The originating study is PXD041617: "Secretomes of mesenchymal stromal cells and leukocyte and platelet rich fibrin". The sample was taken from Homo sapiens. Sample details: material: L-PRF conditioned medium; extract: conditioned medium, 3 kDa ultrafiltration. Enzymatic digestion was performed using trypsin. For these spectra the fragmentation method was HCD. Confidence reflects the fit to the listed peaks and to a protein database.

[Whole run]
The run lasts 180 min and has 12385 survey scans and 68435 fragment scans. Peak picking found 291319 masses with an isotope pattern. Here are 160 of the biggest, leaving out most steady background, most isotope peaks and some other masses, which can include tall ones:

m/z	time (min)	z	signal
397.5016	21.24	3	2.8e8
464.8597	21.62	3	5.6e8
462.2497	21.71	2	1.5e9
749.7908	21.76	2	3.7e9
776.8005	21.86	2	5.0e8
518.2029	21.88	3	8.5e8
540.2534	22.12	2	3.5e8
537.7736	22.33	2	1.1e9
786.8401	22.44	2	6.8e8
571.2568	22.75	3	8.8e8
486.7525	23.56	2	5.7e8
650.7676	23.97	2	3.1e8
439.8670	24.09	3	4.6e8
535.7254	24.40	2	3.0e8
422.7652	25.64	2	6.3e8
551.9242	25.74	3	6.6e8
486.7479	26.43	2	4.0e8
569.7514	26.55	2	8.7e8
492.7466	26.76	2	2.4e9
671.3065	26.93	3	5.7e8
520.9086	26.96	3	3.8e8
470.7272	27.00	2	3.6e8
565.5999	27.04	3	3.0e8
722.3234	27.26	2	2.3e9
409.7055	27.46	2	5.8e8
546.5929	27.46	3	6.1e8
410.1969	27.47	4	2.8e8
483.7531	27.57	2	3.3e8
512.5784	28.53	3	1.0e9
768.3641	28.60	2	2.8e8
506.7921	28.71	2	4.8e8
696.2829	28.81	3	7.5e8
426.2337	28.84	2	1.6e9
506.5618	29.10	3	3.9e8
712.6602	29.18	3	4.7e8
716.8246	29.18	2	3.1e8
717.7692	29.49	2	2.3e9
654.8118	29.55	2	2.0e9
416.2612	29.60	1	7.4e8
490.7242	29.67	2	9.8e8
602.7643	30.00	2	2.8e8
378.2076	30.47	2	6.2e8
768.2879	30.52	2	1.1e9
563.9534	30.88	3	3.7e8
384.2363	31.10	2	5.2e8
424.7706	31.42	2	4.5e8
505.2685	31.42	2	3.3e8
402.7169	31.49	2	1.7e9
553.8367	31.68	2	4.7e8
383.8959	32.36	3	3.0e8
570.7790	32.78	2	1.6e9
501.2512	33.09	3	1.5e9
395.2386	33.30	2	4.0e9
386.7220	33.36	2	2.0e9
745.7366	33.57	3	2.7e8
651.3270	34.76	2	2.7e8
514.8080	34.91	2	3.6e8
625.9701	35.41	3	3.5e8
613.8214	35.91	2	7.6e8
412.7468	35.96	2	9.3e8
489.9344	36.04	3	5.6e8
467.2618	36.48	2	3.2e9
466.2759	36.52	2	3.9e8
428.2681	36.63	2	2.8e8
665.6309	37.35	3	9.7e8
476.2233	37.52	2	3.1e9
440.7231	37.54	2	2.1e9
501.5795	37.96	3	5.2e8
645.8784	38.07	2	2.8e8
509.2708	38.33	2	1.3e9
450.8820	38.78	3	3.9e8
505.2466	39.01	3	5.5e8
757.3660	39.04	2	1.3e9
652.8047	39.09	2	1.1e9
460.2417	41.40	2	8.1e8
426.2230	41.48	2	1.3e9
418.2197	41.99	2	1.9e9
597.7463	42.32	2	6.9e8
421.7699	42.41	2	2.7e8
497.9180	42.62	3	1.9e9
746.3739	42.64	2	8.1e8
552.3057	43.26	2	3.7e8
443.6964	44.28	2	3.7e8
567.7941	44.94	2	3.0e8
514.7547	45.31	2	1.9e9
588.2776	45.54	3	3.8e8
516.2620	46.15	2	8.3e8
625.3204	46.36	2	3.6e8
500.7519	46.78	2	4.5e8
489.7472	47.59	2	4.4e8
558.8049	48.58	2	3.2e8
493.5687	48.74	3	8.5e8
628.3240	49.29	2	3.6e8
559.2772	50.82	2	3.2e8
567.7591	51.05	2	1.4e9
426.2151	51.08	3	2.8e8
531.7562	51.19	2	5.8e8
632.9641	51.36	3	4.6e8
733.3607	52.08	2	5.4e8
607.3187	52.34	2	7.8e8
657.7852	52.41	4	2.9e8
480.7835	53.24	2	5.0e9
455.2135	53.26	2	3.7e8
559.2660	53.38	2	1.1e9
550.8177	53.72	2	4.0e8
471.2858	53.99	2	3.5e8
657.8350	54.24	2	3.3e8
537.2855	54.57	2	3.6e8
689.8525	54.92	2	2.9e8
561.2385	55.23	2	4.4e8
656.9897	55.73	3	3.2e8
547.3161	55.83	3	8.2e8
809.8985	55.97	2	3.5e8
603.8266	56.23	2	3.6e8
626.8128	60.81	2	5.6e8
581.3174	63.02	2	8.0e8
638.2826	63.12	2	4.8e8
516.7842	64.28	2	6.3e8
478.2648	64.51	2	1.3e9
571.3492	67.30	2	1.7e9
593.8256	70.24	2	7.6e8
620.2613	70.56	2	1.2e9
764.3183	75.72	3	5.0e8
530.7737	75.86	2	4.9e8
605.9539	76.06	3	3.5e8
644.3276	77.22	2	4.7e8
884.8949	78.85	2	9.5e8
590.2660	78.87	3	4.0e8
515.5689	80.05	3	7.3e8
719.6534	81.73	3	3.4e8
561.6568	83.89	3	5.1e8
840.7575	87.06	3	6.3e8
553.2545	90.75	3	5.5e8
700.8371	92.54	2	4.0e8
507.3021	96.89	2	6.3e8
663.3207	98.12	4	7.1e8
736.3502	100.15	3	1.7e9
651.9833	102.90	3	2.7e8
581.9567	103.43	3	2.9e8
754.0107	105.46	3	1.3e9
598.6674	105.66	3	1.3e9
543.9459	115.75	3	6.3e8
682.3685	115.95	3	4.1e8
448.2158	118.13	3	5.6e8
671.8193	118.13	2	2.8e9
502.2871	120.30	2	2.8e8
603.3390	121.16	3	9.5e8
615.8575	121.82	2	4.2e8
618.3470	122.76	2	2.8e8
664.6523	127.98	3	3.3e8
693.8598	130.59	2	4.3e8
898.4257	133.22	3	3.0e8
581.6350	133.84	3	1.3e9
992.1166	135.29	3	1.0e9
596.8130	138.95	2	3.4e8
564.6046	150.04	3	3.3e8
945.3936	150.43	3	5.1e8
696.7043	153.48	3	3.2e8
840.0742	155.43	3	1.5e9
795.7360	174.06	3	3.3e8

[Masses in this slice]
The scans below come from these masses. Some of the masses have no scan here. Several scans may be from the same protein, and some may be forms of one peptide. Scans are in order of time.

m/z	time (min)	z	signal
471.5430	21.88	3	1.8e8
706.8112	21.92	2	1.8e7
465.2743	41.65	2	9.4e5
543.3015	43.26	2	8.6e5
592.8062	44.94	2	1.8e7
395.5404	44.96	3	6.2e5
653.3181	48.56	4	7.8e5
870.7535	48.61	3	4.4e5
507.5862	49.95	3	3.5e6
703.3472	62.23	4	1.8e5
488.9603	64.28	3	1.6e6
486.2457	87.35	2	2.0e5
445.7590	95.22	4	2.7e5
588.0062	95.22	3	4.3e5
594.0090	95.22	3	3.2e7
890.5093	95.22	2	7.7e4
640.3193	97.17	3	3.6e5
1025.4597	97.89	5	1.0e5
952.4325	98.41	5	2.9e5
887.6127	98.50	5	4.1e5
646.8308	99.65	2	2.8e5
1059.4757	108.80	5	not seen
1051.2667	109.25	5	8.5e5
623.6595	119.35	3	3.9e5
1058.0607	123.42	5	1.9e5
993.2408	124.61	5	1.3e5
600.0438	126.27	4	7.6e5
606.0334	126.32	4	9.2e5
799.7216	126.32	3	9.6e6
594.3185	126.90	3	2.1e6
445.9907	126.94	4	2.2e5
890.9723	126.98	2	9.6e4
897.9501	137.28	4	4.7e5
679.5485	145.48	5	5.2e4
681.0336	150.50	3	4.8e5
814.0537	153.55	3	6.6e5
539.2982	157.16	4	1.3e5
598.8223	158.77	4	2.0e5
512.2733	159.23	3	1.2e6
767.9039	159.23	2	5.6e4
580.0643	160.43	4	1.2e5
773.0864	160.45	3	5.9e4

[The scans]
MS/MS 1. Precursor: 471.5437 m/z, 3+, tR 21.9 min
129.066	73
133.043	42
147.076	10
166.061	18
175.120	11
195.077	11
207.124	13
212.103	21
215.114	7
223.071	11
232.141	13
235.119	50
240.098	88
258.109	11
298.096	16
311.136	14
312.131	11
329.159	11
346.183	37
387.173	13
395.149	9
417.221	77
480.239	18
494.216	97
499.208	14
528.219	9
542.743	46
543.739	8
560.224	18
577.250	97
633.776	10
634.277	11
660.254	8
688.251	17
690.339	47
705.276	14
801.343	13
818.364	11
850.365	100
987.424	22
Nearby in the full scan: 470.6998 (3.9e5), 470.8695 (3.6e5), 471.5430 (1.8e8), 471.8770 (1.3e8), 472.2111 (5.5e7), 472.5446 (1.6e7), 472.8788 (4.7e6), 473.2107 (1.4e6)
Annotation: 133.04: imm(C(cam)); 175.12: y1; 207.12: int. PH-CO; 215.11: y2-NH3; 232.14: y2; 235.12: int. PH; 240.10: b2-H2O; 258.11: b2; 298.10: int. HC[+57.0215]; 311.14: b3-H2O; 329.16: y3-NH3; 346.18: y3; 395.15: int. PHC[+57.0215]; 417.22: y4; 494.22: y8++; 542.74: y9++; 560.22: y5-NH3; 577.25: y5; 633.78: y11-NH3++; 634.28: y11-NH3++ M+1; 690.34: y6; 705.28: b6-H2O; 818.36: b7-H2O; 850.37: y7; 987.42: y8
Matches: {"EQAPHC[+57.0215]IC[+57.0215]ANGR": 0.99}

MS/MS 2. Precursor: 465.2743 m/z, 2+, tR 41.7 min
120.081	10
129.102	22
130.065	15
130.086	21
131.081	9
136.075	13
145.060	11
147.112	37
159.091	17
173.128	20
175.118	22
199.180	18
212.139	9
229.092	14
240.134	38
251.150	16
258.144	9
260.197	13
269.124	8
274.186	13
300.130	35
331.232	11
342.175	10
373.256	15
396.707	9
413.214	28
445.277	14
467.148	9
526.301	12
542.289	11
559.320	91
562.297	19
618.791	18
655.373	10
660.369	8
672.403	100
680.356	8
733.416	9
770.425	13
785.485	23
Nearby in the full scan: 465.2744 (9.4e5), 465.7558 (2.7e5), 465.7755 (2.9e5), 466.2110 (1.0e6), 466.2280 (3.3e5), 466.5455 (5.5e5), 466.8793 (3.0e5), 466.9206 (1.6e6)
Annotation: 129.10: y1-H2O; 130.09: y1-NH3; 145.06: b2; 147.11: y1; 229.09: int. NN; 240.13: b3-H2O; 258.14: b3; 260.20: y2; 300.13: int. NNA; 331.23: y3; 342.18: int. LNN; 413.21: int. LNNA; 445.28: y4; 542.29: y5-NH3; 559.32: y5; 655.37: y6-NH3; 672.40: y6; 785.49: y7
Matches: {"GSLLNNAIK": 0.99}

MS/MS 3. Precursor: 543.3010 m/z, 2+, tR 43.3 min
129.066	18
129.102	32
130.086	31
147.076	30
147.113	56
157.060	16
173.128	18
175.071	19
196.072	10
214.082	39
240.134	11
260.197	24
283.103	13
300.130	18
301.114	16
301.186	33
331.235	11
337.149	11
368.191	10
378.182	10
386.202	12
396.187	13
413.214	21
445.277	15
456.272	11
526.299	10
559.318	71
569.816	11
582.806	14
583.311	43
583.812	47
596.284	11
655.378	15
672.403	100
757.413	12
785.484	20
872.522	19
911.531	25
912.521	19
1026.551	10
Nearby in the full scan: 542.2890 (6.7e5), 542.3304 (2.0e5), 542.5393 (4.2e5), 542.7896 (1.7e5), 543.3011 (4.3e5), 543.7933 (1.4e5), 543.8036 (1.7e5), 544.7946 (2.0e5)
Annotation: 129.10: y1-H2O; 130.09: y1-NH3; 147.08: a2; 147.11: y1; 157.06: b2-H2O; 175.07: b2; 214.08: b3-H2O; 240.13: int. GS[-18.0106]L; 260.20: y2; 283.10: b4-H2O; 300.13: int. NNA; 301.11: b4; 331.24: y3; 396.19: b5-H2O; 413.21: int. LNNA; 445.28: y4; 456.27: y9++; 559.32: y5; 655.38: y6-NH3; 672.40: y6; 785.48: y7; 911.53: y9
Matches: {"SSGS[-18.0106]LLNNAIK": 0.40, "SS[-18.0106]GSLLNNAIK": 0.10, "S[-18.0106]SGSLLNNAIK": 0.10, "another sequence or form": 0.40}
Localization is not certain.

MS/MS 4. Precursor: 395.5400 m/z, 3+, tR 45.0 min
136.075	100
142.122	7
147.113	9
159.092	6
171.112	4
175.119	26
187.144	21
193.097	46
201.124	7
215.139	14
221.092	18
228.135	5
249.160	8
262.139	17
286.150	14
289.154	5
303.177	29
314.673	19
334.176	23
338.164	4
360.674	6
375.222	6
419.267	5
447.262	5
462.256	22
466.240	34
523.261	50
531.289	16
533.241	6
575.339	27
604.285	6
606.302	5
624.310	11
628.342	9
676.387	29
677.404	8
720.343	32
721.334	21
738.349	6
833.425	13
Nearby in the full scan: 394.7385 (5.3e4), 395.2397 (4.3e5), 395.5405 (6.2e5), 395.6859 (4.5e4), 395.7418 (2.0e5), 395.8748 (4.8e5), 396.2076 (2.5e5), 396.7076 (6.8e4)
Annotation: 136.08: imm(Y); 171.11: b2; 175.12: y1; 193.10: int. GY-CO; 221.09: int. GY; 228.14: int. LN; 286.15: y2-NH3; 303.18: y2; 334.18: b3; 360.67: y6-H2O++; 419.27: a4; 447.26: b4; 466.24: y3; 523.26: y4; 606.30: y5-H2O; 624.31: y5; 720.34: y6-H2O; 721.33: y6-NH3; 738.35: y6; 833.43: y7-H2O
Matches: {"IGYLNTGYQR": 0.99}

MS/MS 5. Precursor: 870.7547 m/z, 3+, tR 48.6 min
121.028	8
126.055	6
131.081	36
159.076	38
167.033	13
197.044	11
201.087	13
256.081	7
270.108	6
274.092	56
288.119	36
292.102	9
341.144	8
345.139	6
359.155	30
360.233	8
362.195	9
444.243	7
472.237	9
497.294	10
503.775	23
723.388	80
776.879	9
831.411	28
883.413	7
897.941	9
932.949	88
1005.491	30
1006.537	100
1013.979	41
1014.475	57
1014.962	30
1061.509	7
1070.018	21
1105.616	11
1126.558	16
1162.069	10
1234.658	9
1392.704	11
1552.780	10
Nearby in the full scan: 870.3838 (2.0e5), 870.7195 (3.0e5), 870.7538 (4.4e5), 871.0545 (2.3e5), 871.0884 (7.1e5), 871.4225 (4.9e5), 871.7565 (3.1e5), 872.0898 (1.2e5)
Annotation: 131.08: a2; 159.08: b2; 201.09: int. AE; 270.11: b3-H2O; 288.12: b3; 341.14: b4-H2O; 345.14: int. ESQ; 359.16: b4; 360.23: y3; 362.20: y6++; 444.24: a5; 472.24: b5; 497.29: y4; 503.78: y9++; 723.39: y6; 776.88: y14++; 897.94: y16++; 1005.49: y18++; 1006.54: y9; 1061.51: y19-NH3++; 1070.02: y19++; 1105.62: y10; 1126.56: y20++; 1162.07: y21++; 1234.66: y11; 1392.70: y13; 1552.78: y14
Matches: {"SAEALESQELC[+57.0215]GTEVPSVPEHGRK": 0.99}

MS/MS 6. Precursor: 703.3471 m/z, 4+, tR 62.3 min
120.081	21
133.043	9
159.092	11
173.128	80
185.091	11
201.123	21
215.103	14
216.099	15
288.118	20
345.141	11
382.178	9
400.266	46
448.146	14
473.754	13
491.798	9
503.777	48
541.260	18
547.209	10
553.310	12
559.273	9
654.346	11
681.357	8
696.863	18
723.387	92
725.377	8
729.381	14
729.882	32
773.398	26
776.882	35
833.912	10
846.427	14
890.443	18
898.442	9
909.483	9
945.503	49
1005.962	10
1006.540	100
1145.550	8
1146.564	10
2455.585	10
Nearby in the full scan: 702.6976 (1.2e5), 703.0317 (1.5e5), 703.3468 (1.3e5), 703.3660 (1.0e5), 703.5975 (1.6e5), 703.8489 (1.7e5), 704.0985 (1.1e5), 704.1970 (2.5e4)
Compared with scan 5, the neutral mass is about 200.12 Da heavier. Shared peaks include that scan's y6, y9, y9++ and y14++. Shifted by that mass: scan 5's b4 to 559.27 (b6 here).
Annotation: 133.04: imm(C(cam)); 173.13: a2; 185.09: int. PS; 201.12: b2; 216.10: int. SQ; 288.12: int. SAE; 345.14: int. ESQ; 503.78: y9++; 541.26: b6-H2O; 553.31: y10++; 559.27: b6; 654.35: b7-H2O; 696.86: y13++; 723.39: y6; 776.88: y14++; 909.48: y8; 1006.54: y9; 1145.55: b11; 1146.56: b11 M+1
Matches: {"TVSAEALESQELC[+57.0215]GTEVPSVPEHGRK": 0.90}

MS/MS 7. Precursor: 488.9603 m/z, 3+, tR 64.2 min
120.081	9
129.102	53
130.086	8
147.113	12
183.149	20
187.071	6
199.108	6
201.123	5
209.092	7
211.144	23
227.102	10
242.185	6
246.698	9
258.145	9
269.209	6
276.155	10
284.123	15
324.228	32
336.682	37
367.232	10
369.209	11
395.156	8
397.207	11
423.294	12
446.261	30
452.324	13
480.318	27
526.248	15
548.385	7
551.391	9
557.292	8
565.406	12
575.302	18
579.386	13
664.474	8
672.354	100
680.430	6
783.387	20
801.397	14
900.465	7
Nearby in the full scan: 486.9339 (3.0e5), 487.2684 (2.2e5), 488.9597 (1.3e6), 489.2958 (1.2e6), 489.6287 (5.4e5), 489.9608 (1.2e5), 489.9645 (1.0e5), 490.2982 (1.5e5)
Annotation: 129.10: y1-H2O; 130.09: y1-NH3; 147.11: y1; 183.15: int. PL-CO; 187.07: int. EG; 199.11: int. EP-CO; 209.09: int. EP-H2O; 211.14: int. PL; 227.10: int. EP; 242.19: b2; 258.15: y2-H2O; 276.16: y2; 284.12: int. PEG; 324.23: b6-NH3++; 336.68: y6++; 397.21: int. PEGL; 423.29: int. PLLV; 446.26: y4; 452.32: b4; 526.25: int. PEGLE; 548.39: b5-NH3; 557.29: y5-H2O; 565.41: b5; 575.30: y5; 664.47: b6; 672.35: y6; 783.39: y7-H2O; 801.40: y7; 900.47: y8
Matches: {"IKPLLVEPEGLEK": 0.99}

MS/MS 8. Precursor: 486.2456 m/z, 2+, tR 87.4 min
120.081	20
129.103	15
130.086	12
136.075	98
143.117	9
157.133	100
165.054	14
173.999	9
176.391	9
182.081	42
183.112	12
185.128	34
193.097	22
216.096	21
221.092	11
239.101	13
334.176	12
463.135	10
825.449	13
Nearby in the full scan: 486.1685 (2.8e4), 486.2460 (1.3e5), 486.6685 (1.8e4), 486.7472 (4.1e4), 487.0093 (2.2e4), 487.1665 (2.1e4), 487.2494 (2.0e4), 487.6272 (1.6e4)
Annotation: 136.08: imm(Y); 157.13: a2; 182.08: y1; 185.13: b2; 216.10: int. NT; 221.09: y2-H2O; 239.10: y2; 334.18: int. IGY
Matches: {"AIGYLNTGY": 0.65, "another sequence or form": 0.35}

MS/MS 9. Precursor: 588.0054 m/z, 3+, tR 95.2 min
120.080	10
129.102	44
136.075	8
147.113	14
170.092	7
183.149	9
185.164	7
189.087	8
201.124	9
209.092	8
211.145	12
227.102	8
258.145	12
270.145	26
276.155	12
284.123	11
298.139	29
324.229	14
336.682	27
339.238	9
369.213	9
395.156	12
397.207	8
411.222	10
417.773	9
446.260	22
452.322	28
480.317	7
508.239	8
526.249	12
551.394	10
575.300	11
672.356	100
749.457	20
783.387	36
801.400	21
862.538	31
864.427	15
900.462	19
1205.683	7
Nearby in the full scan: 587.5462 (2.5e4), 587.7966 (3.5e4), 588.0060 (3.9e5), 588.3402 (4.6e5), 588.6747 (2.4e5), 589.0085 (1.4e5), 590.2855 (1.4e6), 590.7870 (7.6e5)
Relative to scan 7, this peptide measures about 297.14 Da heavier. The peaks in common include scan 7's y1, y2, y4, y5, y6, y6++, y7 and y8. Shifted by that mass: that scan's b4 to 749.46 (b7 here), b5 to 862.54 (b8 here).
Annotation: 129.10: y1-H2O; 147.11: y1; 183.15: int. PL-CO; 209.09: int. EP-H2O; 211.15: int. PL; 227.10: int. EP; 258.15: y2-H2O; 270.15: a3; 276.16: y2; 284.12: int. PEG; 298.14: b3; 324.23: int. PLL; 336.68: y6++; 339.24: int. IKP; 397.21: int. PEGL; 411.22: b4; 446.26: y4; 452.32: int. IKPL; 526.25: int. PEGLE; 575.30: y5; 672.36: y6; 749.46: b7; 783.39: y7-H2O; 801.40: y7; 862.54: b8; 900.46: y8; 1205.68: y11-H2O
Matches: {"DT[-18.0106]VIKPLLVEPEGLEK": 0.50, "D[-18.0106]TVIKPLLVEPEGLEK": 0.35, "another sequence or form": 0.15}
Localization is not certain.

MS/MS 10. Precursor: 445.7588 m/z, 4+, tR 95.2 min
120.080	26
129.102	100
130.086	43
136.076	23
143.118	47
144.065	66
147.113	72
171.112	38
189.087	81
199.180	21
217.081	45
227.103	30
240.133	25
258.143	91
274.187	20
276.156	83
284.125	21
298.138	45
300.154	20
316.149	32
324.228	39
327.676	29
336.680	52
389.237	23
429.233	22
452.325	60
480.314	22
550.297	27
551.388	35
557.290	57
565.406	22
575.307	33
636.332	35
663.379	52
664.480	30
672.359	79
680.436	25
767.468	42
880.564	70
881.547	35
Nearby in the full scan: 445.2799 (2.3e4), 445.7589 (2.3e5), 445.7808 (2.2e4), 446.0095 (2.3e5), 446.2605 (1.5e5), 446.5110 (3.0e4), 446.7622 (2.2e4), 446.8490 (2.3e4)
Compared with scan 7, this peptide measures about 315.15 Da heavier. Shared peaks include scan 7's y1, y2, y5, y6 and y6++. Moved by the same mass: that scan's b4 to 767.47 (b7 here), b5 to 880.56 (b8 here).
Annotation: 129.10: y1-H2O; 130.09: y1-NH3; 143.12: int. GL-CO; 147.11: y1; 171.11: int. GL; 189.09: a2; 217.08: b2; 227.10: int. EP; 258.14: y2-H2O; 276.16: y2; 284.13: int. PEG; 298.14: b3-H2O; 300.15: int. EGL; 316.15: b3; 324.23: int. PLL; 327.68: y6-H2O++; 336.68: y6++; 389.24: y3; 429.23: b4; 452.33: int. IKPL; 557.29: y5-H2O; 575.31: y5; 672.36: y6; 767.47: b7; 880.56: b8
Matches: {"DTVIKPLLVEPEGLEK": 0.99}

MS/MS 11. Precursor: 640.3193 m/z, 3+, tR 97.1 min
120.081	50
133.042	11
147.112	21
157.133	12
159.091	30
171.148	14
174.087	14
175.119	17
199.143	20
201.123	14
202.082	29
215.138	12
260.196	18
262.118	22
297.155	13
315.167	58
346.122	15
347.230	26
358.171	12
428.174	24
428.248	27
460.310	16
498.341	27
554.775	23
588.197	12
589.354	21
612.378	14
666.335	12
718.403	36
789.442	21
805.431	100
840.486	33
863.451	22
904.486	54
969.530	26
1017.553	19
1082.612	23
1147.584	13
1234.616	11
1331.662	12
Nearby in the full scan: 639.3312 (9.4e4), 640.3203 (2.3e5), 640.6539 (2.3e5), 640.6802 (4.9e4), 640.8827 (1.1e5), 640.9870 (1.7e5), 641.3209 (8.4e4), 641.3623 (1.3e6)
Annotation: 133.04: imm(C(cam)); 147.11: y1; 174.09: a2; 201.12: int. SL; 202.08: b2; 260.20: y2; 297.16: b3-H2O; 315.17: b3; 346.12: int. SEE; 347.23: y3; 428.17: int. PSGGE; 428.25: b4; 460.31: y4; 589.35: y5; 666.34: y13++; 718.40: y6; 805.43: y7; 904.49: y8; 1147.58: y11; 1234.62: y12; 1331.66: y13
Matches: {"NSLLC[+57.0215]PSGGEVSEELSLK": 0.99}

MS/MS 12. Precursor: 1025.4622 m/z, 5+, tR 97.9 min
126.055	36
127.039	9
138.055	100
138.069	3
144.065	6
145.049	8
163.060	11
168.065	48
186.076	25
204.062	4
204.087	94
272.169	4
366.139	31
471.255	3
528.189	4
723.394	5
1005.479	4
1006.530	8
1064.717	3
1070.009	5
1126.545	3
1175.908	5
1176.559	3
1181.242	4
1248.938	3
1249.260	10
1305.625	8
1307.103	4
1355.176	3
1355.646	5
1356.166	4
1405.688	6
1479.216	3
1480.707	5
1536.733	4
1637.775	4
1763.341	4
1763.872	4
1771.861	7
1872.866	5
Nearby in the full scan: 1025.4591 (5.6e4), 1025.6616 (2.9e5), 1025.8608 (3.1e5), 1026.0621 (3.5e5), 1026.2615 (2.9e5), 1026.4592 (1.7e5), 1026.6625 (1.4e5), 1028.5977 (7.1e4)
Annotation: 138.06: ox HexNAc fragment; 144.07: ox HexNAc fragment; 168.07: ox HexNAc-2H2O; 186.08: ox HexNAc-H2O; 204.09: ox HexNAc; 366.14: ox HexHexNAc; 471.26: b5; 528.19: ox Hex2HexNAc; 723.39: y6; 1005.48: y18++; 1006.53: y9; 1070.01: y19++; 1126.55: y20++; 1181.24: Y0+++; 1248.94: Y1+++; 1305.63: y24++; 1355.18: y25++; 1405.69: y26++; 1479.22: y27++
Matches: {"SLGNVN[+1581.5551]FTVSAEALESQELC[+57.0215]GTEVPSVPEHGRK": 0.90}

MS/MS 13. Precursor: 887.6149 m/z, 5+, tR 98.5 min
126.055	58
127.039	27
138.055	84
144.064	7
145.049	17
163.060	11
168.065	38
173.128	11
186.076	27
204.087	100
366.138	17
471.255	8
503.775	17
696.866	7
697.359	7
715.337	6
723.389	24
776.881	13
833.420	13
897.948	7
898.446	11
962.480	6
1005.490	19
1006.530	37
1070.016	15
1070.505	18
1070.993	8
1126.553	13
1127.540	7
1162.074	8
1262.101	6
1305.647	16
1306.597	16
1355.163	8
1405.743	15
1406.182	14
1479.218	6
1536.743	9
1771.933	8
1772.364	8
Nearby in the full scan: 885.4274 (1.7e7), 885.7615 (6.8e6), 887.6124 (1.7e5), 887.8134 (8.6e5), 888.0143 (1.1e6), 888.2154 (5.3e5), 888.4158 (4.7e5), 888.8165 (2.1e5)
Annotation: nothing assigned
Matches: unidentified

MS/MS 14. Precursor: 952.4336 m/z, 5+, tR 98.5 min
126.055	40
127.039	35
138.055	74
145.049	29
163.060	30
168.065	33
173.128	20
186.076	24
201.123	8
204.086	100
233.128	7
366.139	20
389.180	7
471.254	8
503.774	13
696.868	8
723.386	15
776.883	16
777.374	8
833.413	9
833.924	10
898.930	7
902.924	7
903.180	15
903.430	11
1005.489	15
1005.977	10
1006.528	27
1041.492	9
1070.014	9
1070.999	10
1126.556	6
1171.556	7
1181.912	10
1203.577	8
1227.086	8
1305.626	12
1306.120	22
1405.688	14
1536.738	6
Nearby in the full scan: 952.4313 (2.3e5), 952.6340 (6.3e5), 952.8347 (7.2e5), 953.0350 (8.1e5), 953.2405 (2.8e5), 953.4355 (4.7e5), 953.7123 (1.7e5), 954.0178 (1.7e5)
Annotation: nothing assigned
Matches: no peptide assigned

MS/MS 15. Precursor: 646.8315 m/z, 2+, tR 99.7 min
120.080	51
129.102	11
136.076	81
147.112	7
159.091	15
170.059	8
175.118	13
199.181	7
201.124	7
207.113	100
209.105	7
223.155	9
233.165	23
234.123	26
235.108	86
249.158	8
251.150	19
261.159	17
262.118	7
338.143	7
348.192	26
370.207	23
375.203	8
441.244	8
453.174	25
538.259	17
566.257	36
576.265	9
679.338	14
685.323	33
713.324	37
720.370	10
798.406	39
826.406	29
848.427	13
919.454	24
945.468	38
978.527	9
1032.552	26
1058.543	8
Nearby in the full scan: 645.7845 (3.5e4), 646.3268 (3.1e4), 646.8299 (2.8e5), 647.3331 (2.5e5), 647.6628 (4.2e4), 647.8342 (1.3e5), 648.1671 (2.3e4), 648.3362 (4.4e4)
Annotation: 120.08: imm(F); 136.08: imm(Y); 207.11: a2; 209.11: int. AH; 223.16: int. HI-CO; 233.17: int. IF-CO; 235.11: b2; 251.15: int. HI; 261.16: int. IF; 348.19: b3; 370.21: y3; 441.24: y4; 453.17: int. DEAH; 685.32: y6; 798.41: y7; 945.47: y8; 1058.54: y9
Matches: {"AYIFIDEAHIT": 0.99}

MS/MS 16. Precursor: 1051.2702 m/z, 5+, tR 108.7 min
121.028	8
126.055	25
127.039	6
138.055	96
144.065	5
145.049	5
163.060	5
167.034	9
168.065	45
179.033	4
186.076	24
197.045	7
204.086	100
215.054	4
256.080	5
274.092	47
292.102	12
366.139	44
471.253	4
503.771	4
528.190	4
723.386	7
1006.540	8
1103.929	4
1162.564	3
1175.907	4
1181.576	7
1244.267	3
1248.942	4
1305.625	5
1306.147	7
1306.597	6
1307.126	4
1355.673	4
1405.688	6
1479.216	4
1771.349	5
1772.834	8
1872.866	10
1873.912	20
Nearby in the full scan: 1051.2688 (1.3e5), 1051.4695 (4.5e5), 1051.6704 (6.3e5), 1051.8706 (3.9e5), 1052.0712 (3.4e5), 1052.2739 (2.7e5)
Annotation: nothing assigned
Matches: no peptide assigned

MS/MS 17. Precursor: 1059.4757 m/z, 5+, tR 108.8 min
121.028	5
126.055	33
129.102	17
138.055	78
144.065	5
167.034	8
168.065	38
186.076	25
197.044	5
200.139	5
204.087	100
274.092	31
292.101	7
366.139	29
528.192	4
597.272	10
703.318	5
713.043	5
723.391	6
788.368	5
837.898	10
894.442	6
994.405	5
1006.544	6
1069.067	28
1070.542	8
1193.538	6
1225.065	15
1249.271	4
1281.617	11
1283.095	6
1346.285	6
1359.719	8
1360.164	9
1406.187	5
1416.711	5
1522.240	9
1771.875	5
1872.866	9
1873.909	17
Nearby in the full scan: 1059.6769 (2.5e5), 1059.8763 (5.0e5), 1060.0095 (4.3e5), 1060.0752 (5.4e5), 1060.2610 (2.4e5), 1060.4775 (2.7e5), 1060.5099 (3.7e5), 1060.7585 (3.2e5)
Annotation: nothing assigned
Matches: no reliable match

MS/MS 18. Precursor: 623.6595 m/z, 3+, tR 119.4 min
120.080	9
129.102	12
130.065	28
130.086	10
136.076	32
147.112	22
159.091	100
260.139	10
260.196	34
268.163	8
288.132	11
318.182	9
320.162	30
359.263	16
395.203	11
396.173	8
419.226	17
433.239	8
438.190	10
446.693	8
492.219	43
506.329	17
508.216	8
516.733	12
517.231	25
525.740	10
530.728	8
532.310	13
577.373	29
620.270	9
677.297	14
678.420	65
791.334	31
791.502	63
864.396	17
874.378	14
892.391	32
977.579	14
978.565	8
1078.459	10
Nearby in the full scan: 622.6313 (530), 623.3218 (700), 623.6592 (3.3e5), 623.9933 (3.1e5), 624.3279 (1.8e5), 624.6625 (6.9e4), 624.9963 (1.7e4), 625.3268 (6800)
Annotation: 120.08: imm(F); 129.10: y1-H2O; 130.09: y1-NH3; 136.08: imm(Y); 147.11: y1; 159.09: imm(W); 260.14: int. TW-CO; 260.20: y2; 288.13: int. TW; 318.18: int. AFV; 320.16: int. TAF; 359.26: y3; 396.17: b7++; 419.23: int. TAFV; 433.24: int. LTAF; 438.19: b8-NH3++; 446.69: b8++; 492.22: b4; 506.33: y4; 530.73: b9-H2O++; 577.37: y5; 620.27: b5; 677.30: b6; 678.42: y6; 791.33: b7; 791.50: y7; 864.40: a8; 874.38: b8-H2O; 892.39: b8; 977.58: y8; 1078.46: b9
Matches: {"YGRN[+0.9840]QGNTWLTAFVLK": 0.90, "YGRNQ[+0.9840]GNTWLTAFVLK": 0.05}
Localization is not certain.

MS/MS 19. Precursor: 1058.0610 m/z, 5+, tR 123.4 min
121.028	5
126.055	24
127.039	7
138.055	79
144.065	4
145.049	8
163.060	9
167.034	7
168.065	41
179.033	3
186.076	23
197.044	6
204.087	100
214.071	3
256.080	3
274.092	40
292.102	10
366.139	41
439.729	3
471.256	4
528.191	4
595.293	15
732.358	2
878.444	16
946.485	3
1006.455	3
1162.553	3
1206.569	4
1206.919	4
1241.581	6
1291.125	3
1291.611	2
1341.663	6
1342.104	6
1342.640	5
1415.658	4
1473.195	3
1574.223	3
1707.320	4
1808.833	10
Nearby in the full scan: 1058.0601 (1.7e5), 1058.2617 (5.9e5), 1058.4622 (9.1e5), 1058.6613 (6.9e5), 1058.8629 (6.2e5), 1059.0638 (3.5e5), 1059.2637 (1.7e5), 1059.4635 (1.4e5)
Annotation: 138.06: ox HexNAc fragment; 144.07: ox HexNAc fragment; 168.07: ox HexNAc-2H2O; 186.08: ox HexNAc-H2O; 204.09: ox HexNAc; 274.09: ox NeuAc-H2O; 292.10: ox NeuAc; 366.14: ox HexHexNAc; 439.73: y8++; 471.26: b5; 528.19: ox Hex2HexNAc; 595.29: y5; 732.36: b7; 878.44: y8; 1162.55: y21++; 1241.58: y23++; 1291.13: y24++; 1341.66: y25++; 1707.32: Y0++; 1808.83: Y1++
Matches: {"SLGNVN[+1872.6505]FTVSAEALESQELC[+57.0215]GTEVPSVPEHGR": 0.90}

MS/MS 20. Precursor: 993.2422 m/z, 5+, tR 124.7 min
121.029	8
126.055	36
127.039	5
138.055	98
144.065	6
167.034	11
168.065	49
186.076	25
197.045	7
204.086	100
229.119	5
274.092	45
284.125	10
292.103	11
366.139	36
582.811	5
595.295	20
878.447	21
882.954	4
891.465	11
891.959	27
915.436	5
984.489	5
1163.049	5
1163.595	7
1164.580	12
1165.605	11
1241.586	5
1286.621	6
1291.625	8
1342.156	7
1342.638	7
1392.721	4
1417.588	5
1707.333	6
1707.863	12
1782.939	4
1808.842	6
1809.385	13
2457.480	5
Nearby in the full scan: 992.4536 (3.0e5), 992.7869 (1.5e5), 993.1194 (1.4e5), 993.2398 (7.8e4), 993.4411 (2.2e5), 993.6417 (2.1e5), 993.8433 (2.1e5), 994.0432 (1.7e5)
Annotation: nothing assigned
Matches: not identified

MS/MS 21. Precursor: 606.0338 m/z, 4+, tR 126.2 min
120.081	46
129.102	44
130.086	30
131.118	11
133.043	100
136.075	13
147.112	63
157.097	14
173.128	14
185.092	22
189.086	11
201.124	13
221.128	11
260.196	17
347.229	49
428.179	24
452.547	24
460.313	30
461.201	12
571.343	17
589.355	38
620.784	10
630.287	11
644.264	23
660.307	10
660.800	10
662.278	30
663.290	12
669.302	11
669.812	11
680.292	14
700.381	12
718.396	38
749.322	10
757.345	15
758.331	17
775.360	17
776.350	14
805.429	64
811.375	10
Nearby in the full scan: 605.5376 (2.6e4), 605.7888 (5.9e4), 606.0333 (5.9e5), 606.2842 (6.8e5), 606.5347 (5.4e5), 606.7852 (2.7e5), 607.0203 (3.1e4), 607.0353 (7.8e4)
Annotation: 120.08: imm(F); 129.10: y1-H2O; 130.09: y1-NH3; 133.04: imm(C(cam)); 147.11: y1; 157.10: int. PS-CO; 173.13: int. SL-CO; 185.09: int. PS; 201.12: int. SL; 260.20: y2; 347.23: y3; 460.31: y4; 461.20: b4-H2O; 571.34: y5-H2O; 589.36: y5; 620.78: y12-H2O++; 662.28: b6-H2O; 680.29: b6; 700.38: y6-H2O; 718.40: y6; 749.32: y14-H2O++; 758.33: y14++; 775.36: b7-H2O; 776.35: b7-NH3; 805.43: y7
Matches: {"ETTFNSLLC[+57.0215]PSGGEVSEELSLK with an aluminium ion in place of three protons (+23.958 Da); the site is not settled": 0.40, "another sequence or form": 0.60}

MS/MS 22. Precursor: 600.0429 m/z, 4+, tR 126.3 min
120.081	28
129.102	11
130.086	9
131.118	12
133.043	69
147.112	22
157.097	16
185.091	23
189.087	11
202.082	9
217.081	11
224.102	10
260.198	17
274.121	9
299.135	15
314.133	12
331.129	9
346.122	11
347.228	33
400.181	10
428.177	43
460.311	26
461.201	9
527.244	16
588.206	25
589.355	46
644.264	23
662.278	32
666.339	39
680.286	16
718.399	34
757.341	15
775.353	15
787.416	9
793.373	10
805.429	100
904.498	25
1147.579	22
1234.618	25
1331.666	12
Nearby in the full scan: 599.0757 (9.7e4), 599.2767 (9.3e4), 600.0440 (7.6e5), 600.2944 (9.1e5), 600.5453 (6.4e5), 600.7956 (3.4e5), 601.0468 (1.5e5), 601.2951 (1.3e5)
Relative to scan 11, the neutral mass is about 478.21 Da heavier. Shared peaks include that scan's y5, y6, y7, y8, y11, y12, y13 and y13++. Moved by the same mass: that scan's b2 to 680.29 (b6 here), b3 to 793.37 (b7 here).
Annotation: 120.08: imm(F); 129.10: y1-H2O; 130.09: y1-NH3; 133.04: imm(C(cam)); 147.11: y1; 157.10: int. PS-CO; 185.09: int. PS; 189.09: int. SE-CO; 202.08: int. NS; 217.08: int. SE; 260.20: y2; 274.12: int. LC[+57.0215]; 299.14: int. PSGG; 314.13: b3-H2O; 346.12: int. SEE; 347.23: y3; 428.18: int. PSGGE; 460.31: y4; 461.20: b4-H2O; 527.24: int. PSGGEV; 589.36: y5; 662.28: b6-H2O; 666.34: y13++; 680.29: b6; 718.40: y6; 775.35: b7-H2O; 787.42: y7-H2O; 793.37: b7; 805.43: y7; 904.50: y8; 1147.58: y11; 1234.62: y12; 1331.67: y13
Matches: {"ETTFNSLLC[+57.0215]PSGGEVSEELSLK": 0.99}

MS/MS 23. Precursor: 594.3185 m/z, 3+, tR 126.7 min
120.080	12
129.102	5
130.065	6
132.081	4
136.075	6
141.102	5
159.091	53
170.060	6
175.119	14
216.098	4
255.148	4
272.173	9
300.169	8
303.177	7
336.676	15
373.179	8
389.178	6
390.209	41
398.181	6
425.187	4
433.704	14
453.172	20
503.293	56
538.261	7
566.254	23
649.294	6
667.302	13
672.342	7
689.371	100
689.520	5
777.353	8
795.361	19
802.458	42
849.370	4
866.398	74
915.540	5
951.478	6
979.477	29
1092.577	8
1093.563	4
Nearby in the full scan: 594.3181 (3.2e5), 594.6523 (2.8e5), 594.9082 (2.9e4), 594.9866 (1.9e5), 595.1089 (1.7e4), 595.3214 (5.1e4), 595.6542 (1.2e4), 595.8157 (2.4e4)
Annotation: 159.09: imm(W); 175.12: y1; 216.10: int. SQ; 272.17: int. IW-CO; 300.17: int. IW; 303.18: y2; 336.68: y5-NH3++; 373.18: y3-NH3; 389.18: b7-H2O++; 390.21: y3; 398.18: b7++; 425.19: b8-NH3++; 433.70: b8++; 453.17: b4; 503.29: y4; 538.26: a5; 566.25: b5; 649.29: b6-H2O; 667.30: b6; 672.34: y5-NH3; 689.37: y5; 777.35: b7-H2O; 795.36: b7; 802.46: y6; 849.37: b8-NH3; 866.40: b8; 915.54: y7; 979.48: b9; 1092.58: b10
Matches: {"DEAHITQALIWLSQR": 0.99}

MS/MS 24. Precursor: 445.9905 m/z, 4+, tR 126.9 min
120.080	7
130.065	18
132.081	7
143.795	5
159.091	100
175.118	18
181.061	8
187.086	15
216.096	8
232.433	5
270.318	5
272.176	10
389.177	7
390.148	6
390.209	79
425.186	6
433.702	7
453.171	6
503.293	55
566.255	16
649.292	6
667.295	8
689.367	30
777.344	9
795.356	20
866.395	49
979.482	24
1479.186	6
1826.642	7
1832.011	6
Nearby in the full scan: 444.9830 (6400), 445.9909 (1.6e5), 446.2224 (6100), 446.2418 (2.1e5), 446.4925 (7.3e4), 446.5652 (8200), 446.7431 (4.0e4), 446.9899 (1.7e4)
Same neutral mass as scan 23, at another charge and at about the same time. Shared peaks include that scan's b7, b8, b8++, b9, y1, y3, y4 and y5.
Annotation: 159.09: imm(W); 175.12: y1; 216.10: int. SQ; 389.18: b7-H2O++; 390.21: y3; 425.19: b8-NH3++; 433.70: b8++; 453.17: b4; 503.29: y4; 566.26: b5; 649.29: b6-H2O; 667.30: b6; 689.37: y5; 777.34: b7-H2O; 795.36: b7; 866.40: b8; 979.48: b9
Matches: {"DEAHITQALIWLSQR": 0.99}

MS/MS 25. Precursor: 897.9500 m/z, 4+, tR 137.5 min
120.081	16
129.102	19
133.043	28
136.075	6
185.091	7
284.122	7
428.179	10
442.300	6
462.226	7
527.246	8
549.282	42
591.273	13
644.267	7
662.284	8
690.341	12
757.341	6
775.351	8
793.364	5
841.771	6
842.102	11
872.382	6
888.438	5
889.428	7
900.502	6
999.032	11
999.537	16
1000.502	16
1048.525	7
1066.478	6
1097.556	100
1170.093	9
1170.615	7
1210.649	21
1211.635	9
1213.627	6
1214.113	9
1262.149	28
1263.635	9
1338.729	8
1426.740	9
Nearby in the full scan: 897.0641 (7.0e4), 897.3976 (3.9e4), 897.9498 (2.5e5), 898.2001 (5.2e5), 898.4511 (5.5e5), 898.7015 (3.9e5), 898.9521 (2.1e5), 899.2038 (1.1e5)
Against scan 22, this peptide measures about 1191.63 Da heavier. Recurring here: scan 22's b7. Shifted by that mass, divided by the ion's charge: scan 22's y1 to 1338.73 (y12 here), y13++ to 1262.15 (y24++ here).
Annotation: 120.08: imm(F); 133.04: imm(C(cam)); 185.09: int. PS; 428.18: int. PSGGE; 442.30: int. LSLK; 462.23: y4; 527.25: int. PSGGEV; 549.28: y10++; 591.27: y5; 662.28: b6-H2O; 690.34: y6; 775.35: b7-H2O; 793.36: b7; 841.77: y24+++; 842.10: y24+++ M+1; 888.44: b8-H2O; 889.43: b8-NH3; 999.03: y18++; 999.54: y18++ M+1; 1000.50: y9; 1066.48: b9; 1097.56: y10; 1170.09: y22++; 1210.65: y11; 1213.63: y23++; 1262.15: y24++; 1338.73: y12
Matches: {"ETTFNSLLC[+57.0215]PSGGEVSEELSLKLPPNVVEESAR": 0.90}

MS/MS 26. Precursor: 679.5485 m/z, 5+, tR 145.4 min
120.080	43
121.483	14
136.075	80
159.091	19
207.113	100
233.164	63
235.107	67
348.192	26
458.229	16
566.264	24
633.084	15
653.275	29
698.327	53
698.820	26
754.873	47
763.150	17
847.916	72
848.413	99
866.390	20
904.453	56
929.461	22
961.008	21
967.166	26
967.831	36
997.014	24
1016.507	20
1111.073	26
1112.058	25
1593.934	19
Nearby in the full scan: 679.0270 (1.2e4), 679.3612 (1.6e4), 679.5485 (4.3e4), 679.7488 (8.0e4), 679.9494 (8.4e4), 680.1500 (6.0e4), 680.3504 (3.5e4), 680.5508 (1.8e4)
Annotation: 120.08: imm(F); 136.08: imm(Y); 159.09: imm(W); 207.11: a2; 235.11: b2; 348.19: b3; 653.28: y5; 698.33: y11++; 754.87: y12++; 847.92: y13++; 848.41: y13++ M+1; 904.45: y14++; 929.46: y23+++; 961.01: y15++; 967.17: y24+++; 1111.07: y18++
Matches: {"AYIFIDEAHITQALIWLSQRQKDNGC[+57.0215]FR": 0.90}

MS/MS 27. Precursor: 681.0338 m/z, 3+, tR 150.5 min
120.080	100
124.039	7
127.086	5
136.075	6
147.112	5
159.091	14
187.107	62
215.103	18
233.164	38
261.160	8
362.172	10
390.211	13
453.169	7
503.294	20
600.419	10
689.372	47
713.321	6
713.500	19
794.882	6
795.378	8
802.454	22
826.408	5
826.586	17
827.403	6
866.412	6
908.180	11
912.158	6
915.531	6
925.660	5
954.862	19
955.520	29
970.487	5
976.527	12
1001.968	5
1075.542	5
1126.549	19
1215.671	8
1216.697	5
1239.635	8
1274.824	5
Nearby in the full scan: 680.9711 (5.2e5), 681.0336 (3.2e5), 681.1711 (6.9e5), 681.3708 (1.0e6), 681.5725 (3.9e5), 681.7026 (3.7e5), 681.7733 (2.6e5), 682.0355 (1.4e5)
Compared with scan 23, this peptide measures about 260.15 Da heavier. Recurring here: that scan's y3, y4, y5, y6 and y7. Moved by the same mass: that scan's b4 to 713.32 (b6 here), b5 to 826.41 (b7 here), b8 to 1126.55 (b10 here), b9 to 1239.64 (b11 here).
Annotation: 120.08: imm(F); 159.09: imm(W); 233.16: a2; 261.16: b2; 390.21: y3; 453.17: int. DEAH; 503.29: y4; 689.37: y5; 713.32: b6; 802.45: y6; 826.41: b7; 915.53: y7; 1126.55: b10; 1215.67: y10; 1239.64: b11
Matches: {"FIDEAHITQALIWLSQR": 0.99}

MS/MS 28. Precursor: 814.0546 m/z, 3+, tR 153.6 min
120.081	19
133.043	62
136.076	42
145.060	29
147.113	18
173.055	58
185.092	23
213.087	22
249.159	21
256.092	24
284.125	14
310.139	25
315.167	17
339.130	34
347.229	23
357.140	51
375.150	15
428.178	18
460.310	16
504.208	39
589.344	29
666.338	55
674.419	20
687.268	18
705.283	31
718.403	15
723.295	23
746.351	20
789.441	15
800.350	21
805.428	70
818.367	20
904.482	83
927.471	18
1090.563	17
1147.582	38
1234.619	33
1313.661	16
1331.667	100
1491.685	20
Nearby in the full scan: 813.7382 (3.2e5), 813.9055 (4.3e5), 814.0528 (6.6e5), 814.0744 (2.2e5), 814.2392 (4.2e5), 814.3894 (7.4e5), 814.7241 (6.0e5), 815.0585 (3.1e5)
Relative to scan 22, the neutral mass is about 43.00 Da heavier. The peaks in common include that scan's y3, y4, y6, y7, y11, y12, y13 and y13++. Shifted by that mass: scan 22's b6 to 723.30.
Annotation: 120.08: imm(F); 133.04: imm(C(cam)); 145.06: a1; 147.11: y1; 173.06: b1; 185.09: int. PS; 256.09: b2-H2O; 315.17: int. NSL; 347.23: y3; 357.14: b3-H2O; 375.15: b3; 428.18: int. PSGGE; 460.31: y4; 504.21: b4-H2O; 666.34: y13++; 705.28: b6-H2O; 718.40: y6; 723.30: b6; 746.35: y14++; 805.43: y7; 818.37: b7-H2O; 1090.56: y10; 1147.58: y11; 1234.62: y12; 1313.66: y13-H2O; 1331.67: y13; 1491.69: y14
Matches: {"[+43.0058]-ETTFNSLLC[+57.0215]PSGGEVSEELSLK": 0.90}

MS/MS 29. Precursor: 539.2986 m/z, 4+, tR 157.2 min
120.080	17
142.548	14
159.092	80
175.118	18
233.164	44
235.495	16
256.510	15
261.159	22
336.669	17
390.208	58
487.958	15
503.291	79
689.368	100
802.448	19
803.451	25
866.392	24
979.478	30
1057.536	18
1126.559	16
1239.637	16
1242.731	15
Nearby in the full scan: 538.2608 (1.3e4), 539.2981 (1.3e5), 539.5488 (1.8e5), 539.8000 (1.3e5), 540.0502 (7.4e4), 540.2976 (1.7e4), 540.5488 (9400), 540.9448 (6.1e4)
Against scan 27, the neutral mass is about 113.09 Da heavier. Shared peaks include that scan's y3, y4, y5 and y6. Moved by the same mass: scan 27's b10 to 1239.64 (b11 here).
Annotation: 120.08: imm(F); 159.09: imm(W); 175.12: y1; 233.16: a2; 261.16: b2; 390.21: y3; 503.29: y4; 689.37: y5; 802.45: y6; 1239.64: b11
Matches: {"IFIDEAHITQALIWLSQR": 0.90}

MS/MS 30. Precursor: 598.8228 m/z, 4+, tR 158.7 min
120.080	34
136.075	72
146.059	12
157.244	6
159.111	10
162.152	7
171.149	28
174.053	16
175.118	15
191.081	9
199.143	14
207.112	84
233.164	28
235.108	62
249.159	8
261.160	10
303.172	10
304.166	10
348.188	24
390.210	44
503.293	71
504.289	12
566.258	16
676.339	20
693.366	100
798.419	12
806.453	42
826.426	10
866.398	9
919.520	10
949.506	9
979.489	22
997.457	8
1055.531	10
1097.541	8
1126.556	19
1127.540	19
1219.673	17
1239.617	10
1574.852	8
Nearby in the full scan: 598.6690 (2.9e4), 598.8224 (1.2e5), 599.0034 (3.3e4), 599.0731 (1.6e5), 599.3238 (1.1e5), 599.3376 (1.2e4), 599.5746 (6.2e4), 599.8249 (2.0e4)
Relative to scan 29, this peptide measures about 238.10 Da heavier. The peaks in common include that scan's y1, y3 and y4.
Annotation: 120.08: imm(F); 136.08: imm(Y); 175.12: y1; 207.11: a2; 233.16: int. IF-CO; 235.11: b2; 261.16: int. IF; 303.17: y2; 304.17: int. IW[+3.9949]; 348.19: b3; 390.21: y3; 503.29: y4; 676.34: y5-NH3; 693.37: y5; 806.45: y6; 919.52: y7; 949.51: y16++; 1219.67: y10
Matches: {"AYIFIDEAHITQALIW[+3.9949]LSQR": 0.90}

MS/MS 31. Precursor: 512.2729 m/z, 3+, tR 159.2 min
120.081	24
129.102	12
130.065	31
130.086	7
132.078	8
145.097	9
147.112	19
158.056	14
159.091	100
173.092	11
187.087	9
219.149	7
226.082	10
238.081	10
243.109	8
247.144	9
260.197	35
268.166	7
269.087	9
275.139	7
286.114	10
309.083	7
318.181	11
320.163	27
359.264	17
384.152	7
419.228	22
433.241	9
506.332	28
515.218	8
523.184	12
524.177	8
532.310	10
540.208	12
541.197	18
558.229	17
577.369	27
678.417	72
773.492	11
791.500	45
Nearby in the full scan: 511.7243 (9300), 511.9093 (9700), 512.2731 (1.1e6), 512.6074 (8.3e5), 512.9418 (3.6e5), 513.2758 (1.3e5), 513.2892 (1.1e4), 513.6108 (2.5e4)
Compared with scan 18, this peptide measures about 334.16 Da lighter. Recurring here: scan 18's y1, y2, y3, y4, y5, y6 and y7. Shifted by that mass: scan 18's b4 to 158.06 (b1 here), b5 to 286.11 (b2 here), b8 to 558.23 (b5 here).
Annotation: 120.08: imm(F); 129.10: y1-H2O; 130.09: y1-NH3; 145.10: int. TA-CO; 147.11: y1; 158.06: b1; 159.09: imm(W); 173.09: int. TA; 219.15: int. FV-CO; 247.14: int. FV; 260.20: y2; 269.09: b2-NH3; 286.11: b2; 318.18: int. AFV; 359.26: y3; 419.23: int. TAFV; 433.24: int. LTAF; 506.33: y4; 541.20: b5-NH3; 558.23: b5; 577.37: y5; 678.42: y6; 773.49: y7-H2O; 791.50: y7
Matches: {"[+43.0058]-NQGNTWLTAFVLK": 0.85, "another sequence or form": 0.15}

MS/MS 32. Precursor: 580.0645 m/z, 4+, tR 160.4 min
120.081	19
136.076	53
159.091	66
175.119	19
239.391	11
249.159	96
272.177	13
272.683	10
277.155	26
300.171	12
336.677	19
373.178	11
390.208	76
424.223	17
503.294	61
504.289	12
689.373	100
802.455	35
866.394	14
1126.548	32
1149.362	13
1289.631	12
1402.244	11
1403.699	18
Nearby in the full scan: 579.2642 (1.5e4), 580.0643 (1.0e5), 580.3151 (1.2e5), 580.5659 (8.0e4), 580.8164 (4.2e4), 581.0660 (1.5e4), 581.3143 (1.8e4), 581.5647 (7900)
Relative to scan 29, the neutral mass is about 163.06 Da heavier. The peaks in common include that scan's y1, y3, y4, y5 and y6. Shifted by that mass: that scan's b2 to 424.22 (b3 here).
Annotation: 120.08: imm(F); 136.08: imm(Y); 159.09: imm(W); 175.12: y1; 249.16: a2; 272.18: int. IW-CO; 277.16: b2; 300.17: int. IW; 336.68: y5-NH3++; 390.21: y3; 424.22: b3; 503.29: y4; 689.37: y5; 802.46: y6
Matches: {"YIFIDEAHITQALIWLSQR": 0.90}

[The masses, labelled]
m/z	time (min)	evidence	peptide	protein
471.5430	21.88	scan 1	EQAPHC[+57.0215]IC[+57.0215]ANGR	A2M
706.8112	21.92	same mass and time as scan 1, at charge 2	EQAPHC[+57.0215]IC[+57.0215]ANGR	A2M
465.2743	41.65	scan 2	GSLLNNAIK	A2M (or a close relative)
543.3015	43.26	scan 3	SSGS[-18.0106]LLNNAIK (only a guess)	A2M (or a close relative), if the peptide is right
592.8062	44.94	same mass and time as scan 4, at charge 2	IGYLNTGYQR	A2M
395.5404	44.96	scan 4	IGYLNTGYQR	A2M
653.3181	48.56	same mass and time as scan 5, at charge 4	SAEALESQELC[+57.0215]GTEVPSVPEHGRK	A2M
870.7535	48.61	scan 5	SAEALESQELC[+57.0215]GTEVPSVPEHGRK	A2M
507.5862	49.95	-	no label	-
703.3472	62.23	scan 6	TVSAEALESQELC[+57.0215]GTEVPSVPEHGRK	A2M
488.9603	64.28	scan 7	IKPLLVEPEGLEK	A2M
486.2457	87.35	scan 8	AIGYLNTGY (uncertain)	A2M, if the peptide is right
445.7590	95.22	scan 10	DTVIKPLLVEPEGLEK	A2M
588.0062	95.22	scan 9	DT[-18.0106]VIKPLLVEPEGLEK (site uncertain)	A2M
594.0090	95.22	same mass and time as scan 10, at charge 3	DTVIKPLLVEPEGLEK	A2M
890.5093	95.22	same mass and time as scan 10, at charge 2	DTVIKPLLVEPEGLEK	A2M
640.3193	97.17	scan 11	NSLLC[+57.0215]PSGGEVSEELSLK	A2M
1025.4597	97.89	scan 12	SLGNVN[+1581.5551]FTVSAEALESQELC[+57.0215]GTEVPSVPEHGRK	A2M
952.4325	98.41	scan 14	no label	-
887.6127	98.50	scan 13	no label	-
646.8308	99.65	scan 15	AYIFIDEAHIT	A2M
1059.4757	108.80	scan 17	no label	-
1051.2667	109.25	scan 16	no label	-
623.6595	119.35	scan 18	YGRN[+0.9840]QGNTWLTAFVLK (site uncertain)	A2M (or a close relative)
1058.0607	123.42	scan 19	SLGNVN[+1872.6505]FTVSAEALESQELC[+57.0215]GTEVPSVPEHGR	A2M
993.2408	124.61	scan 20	no label	-
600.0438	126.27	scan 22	ETTFNSLLC[+57.0215]PSGGEVSEELSLK	A2M
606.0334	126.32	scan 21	ETTFNSLLC[+57.0215]PSGGEVSEELSLK, carrying an aluminium ion in place of three protons (+23.958 Da) at an undetermined site (only a guess)	A2M, if the peptide is right
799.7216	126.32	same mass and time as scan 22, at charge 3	ETTFNSLLC[+57.0215]PSGGEVSEELSLK	A2M
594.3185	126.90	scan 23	DEAHITQALIWLSQR	A2M
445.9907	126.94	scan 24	DEAHITQALIWLSQR	A2M
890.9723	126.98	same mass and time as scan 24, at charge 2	DEAHITQALIWLSQR	A2M
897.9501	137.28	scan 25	ETTFNSLLC[+57.0215]PSGGEVSEELSLKLPPNVVEESAR	A2M
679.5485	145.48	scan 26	AYIFIDEAHITQALIWLSQRQKDNGC[+57.0215]FR	A2M
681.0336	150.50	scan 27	FIDEAHITQALIWLSQR	A2M
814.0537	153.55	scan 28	[+43.0058]-ETTFNSLLC[+57.0215]PSGGEVSEELSLK	A2M
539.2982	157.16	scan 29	IFIDEAHITQALIWLSQR	A2M
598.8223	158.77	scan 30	AYIFIDEAHITQALIW[+3.9949]LSQR	A2M
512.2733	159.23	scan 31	[+43.0058]-NQGNTWLTAFVLK	A2M (or a close relative)
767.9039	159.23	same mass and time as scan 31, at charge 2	[+43.0058]-NQGNTWLTAFVLK	A2M (or a close relative)
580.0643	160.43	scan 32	YIFIDEAHITQALIWLSQR	A2M
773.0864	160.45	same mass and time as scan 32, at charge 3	YIFIDEAHITQALIWLSQR	A2M

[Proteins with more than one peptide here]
- Scans 1, 2, 4, 5, 6, 7, 9, 10, 11, 12, 15, 18, 19, 22, 23, 24, 25, 26, 27, 28, 29, 30, 31 and 32: 21 peptides of Alpha-2-macroglobulin (A2M, P01023). These scans cover residues 842-853, 864-945, 1005-1014, 1032-1047, 1054-1081 and 1084-1092 of its 1474 residues. 3 of the peptides could also come from a close relative. Scans 3, 8 and 21 may belong here too.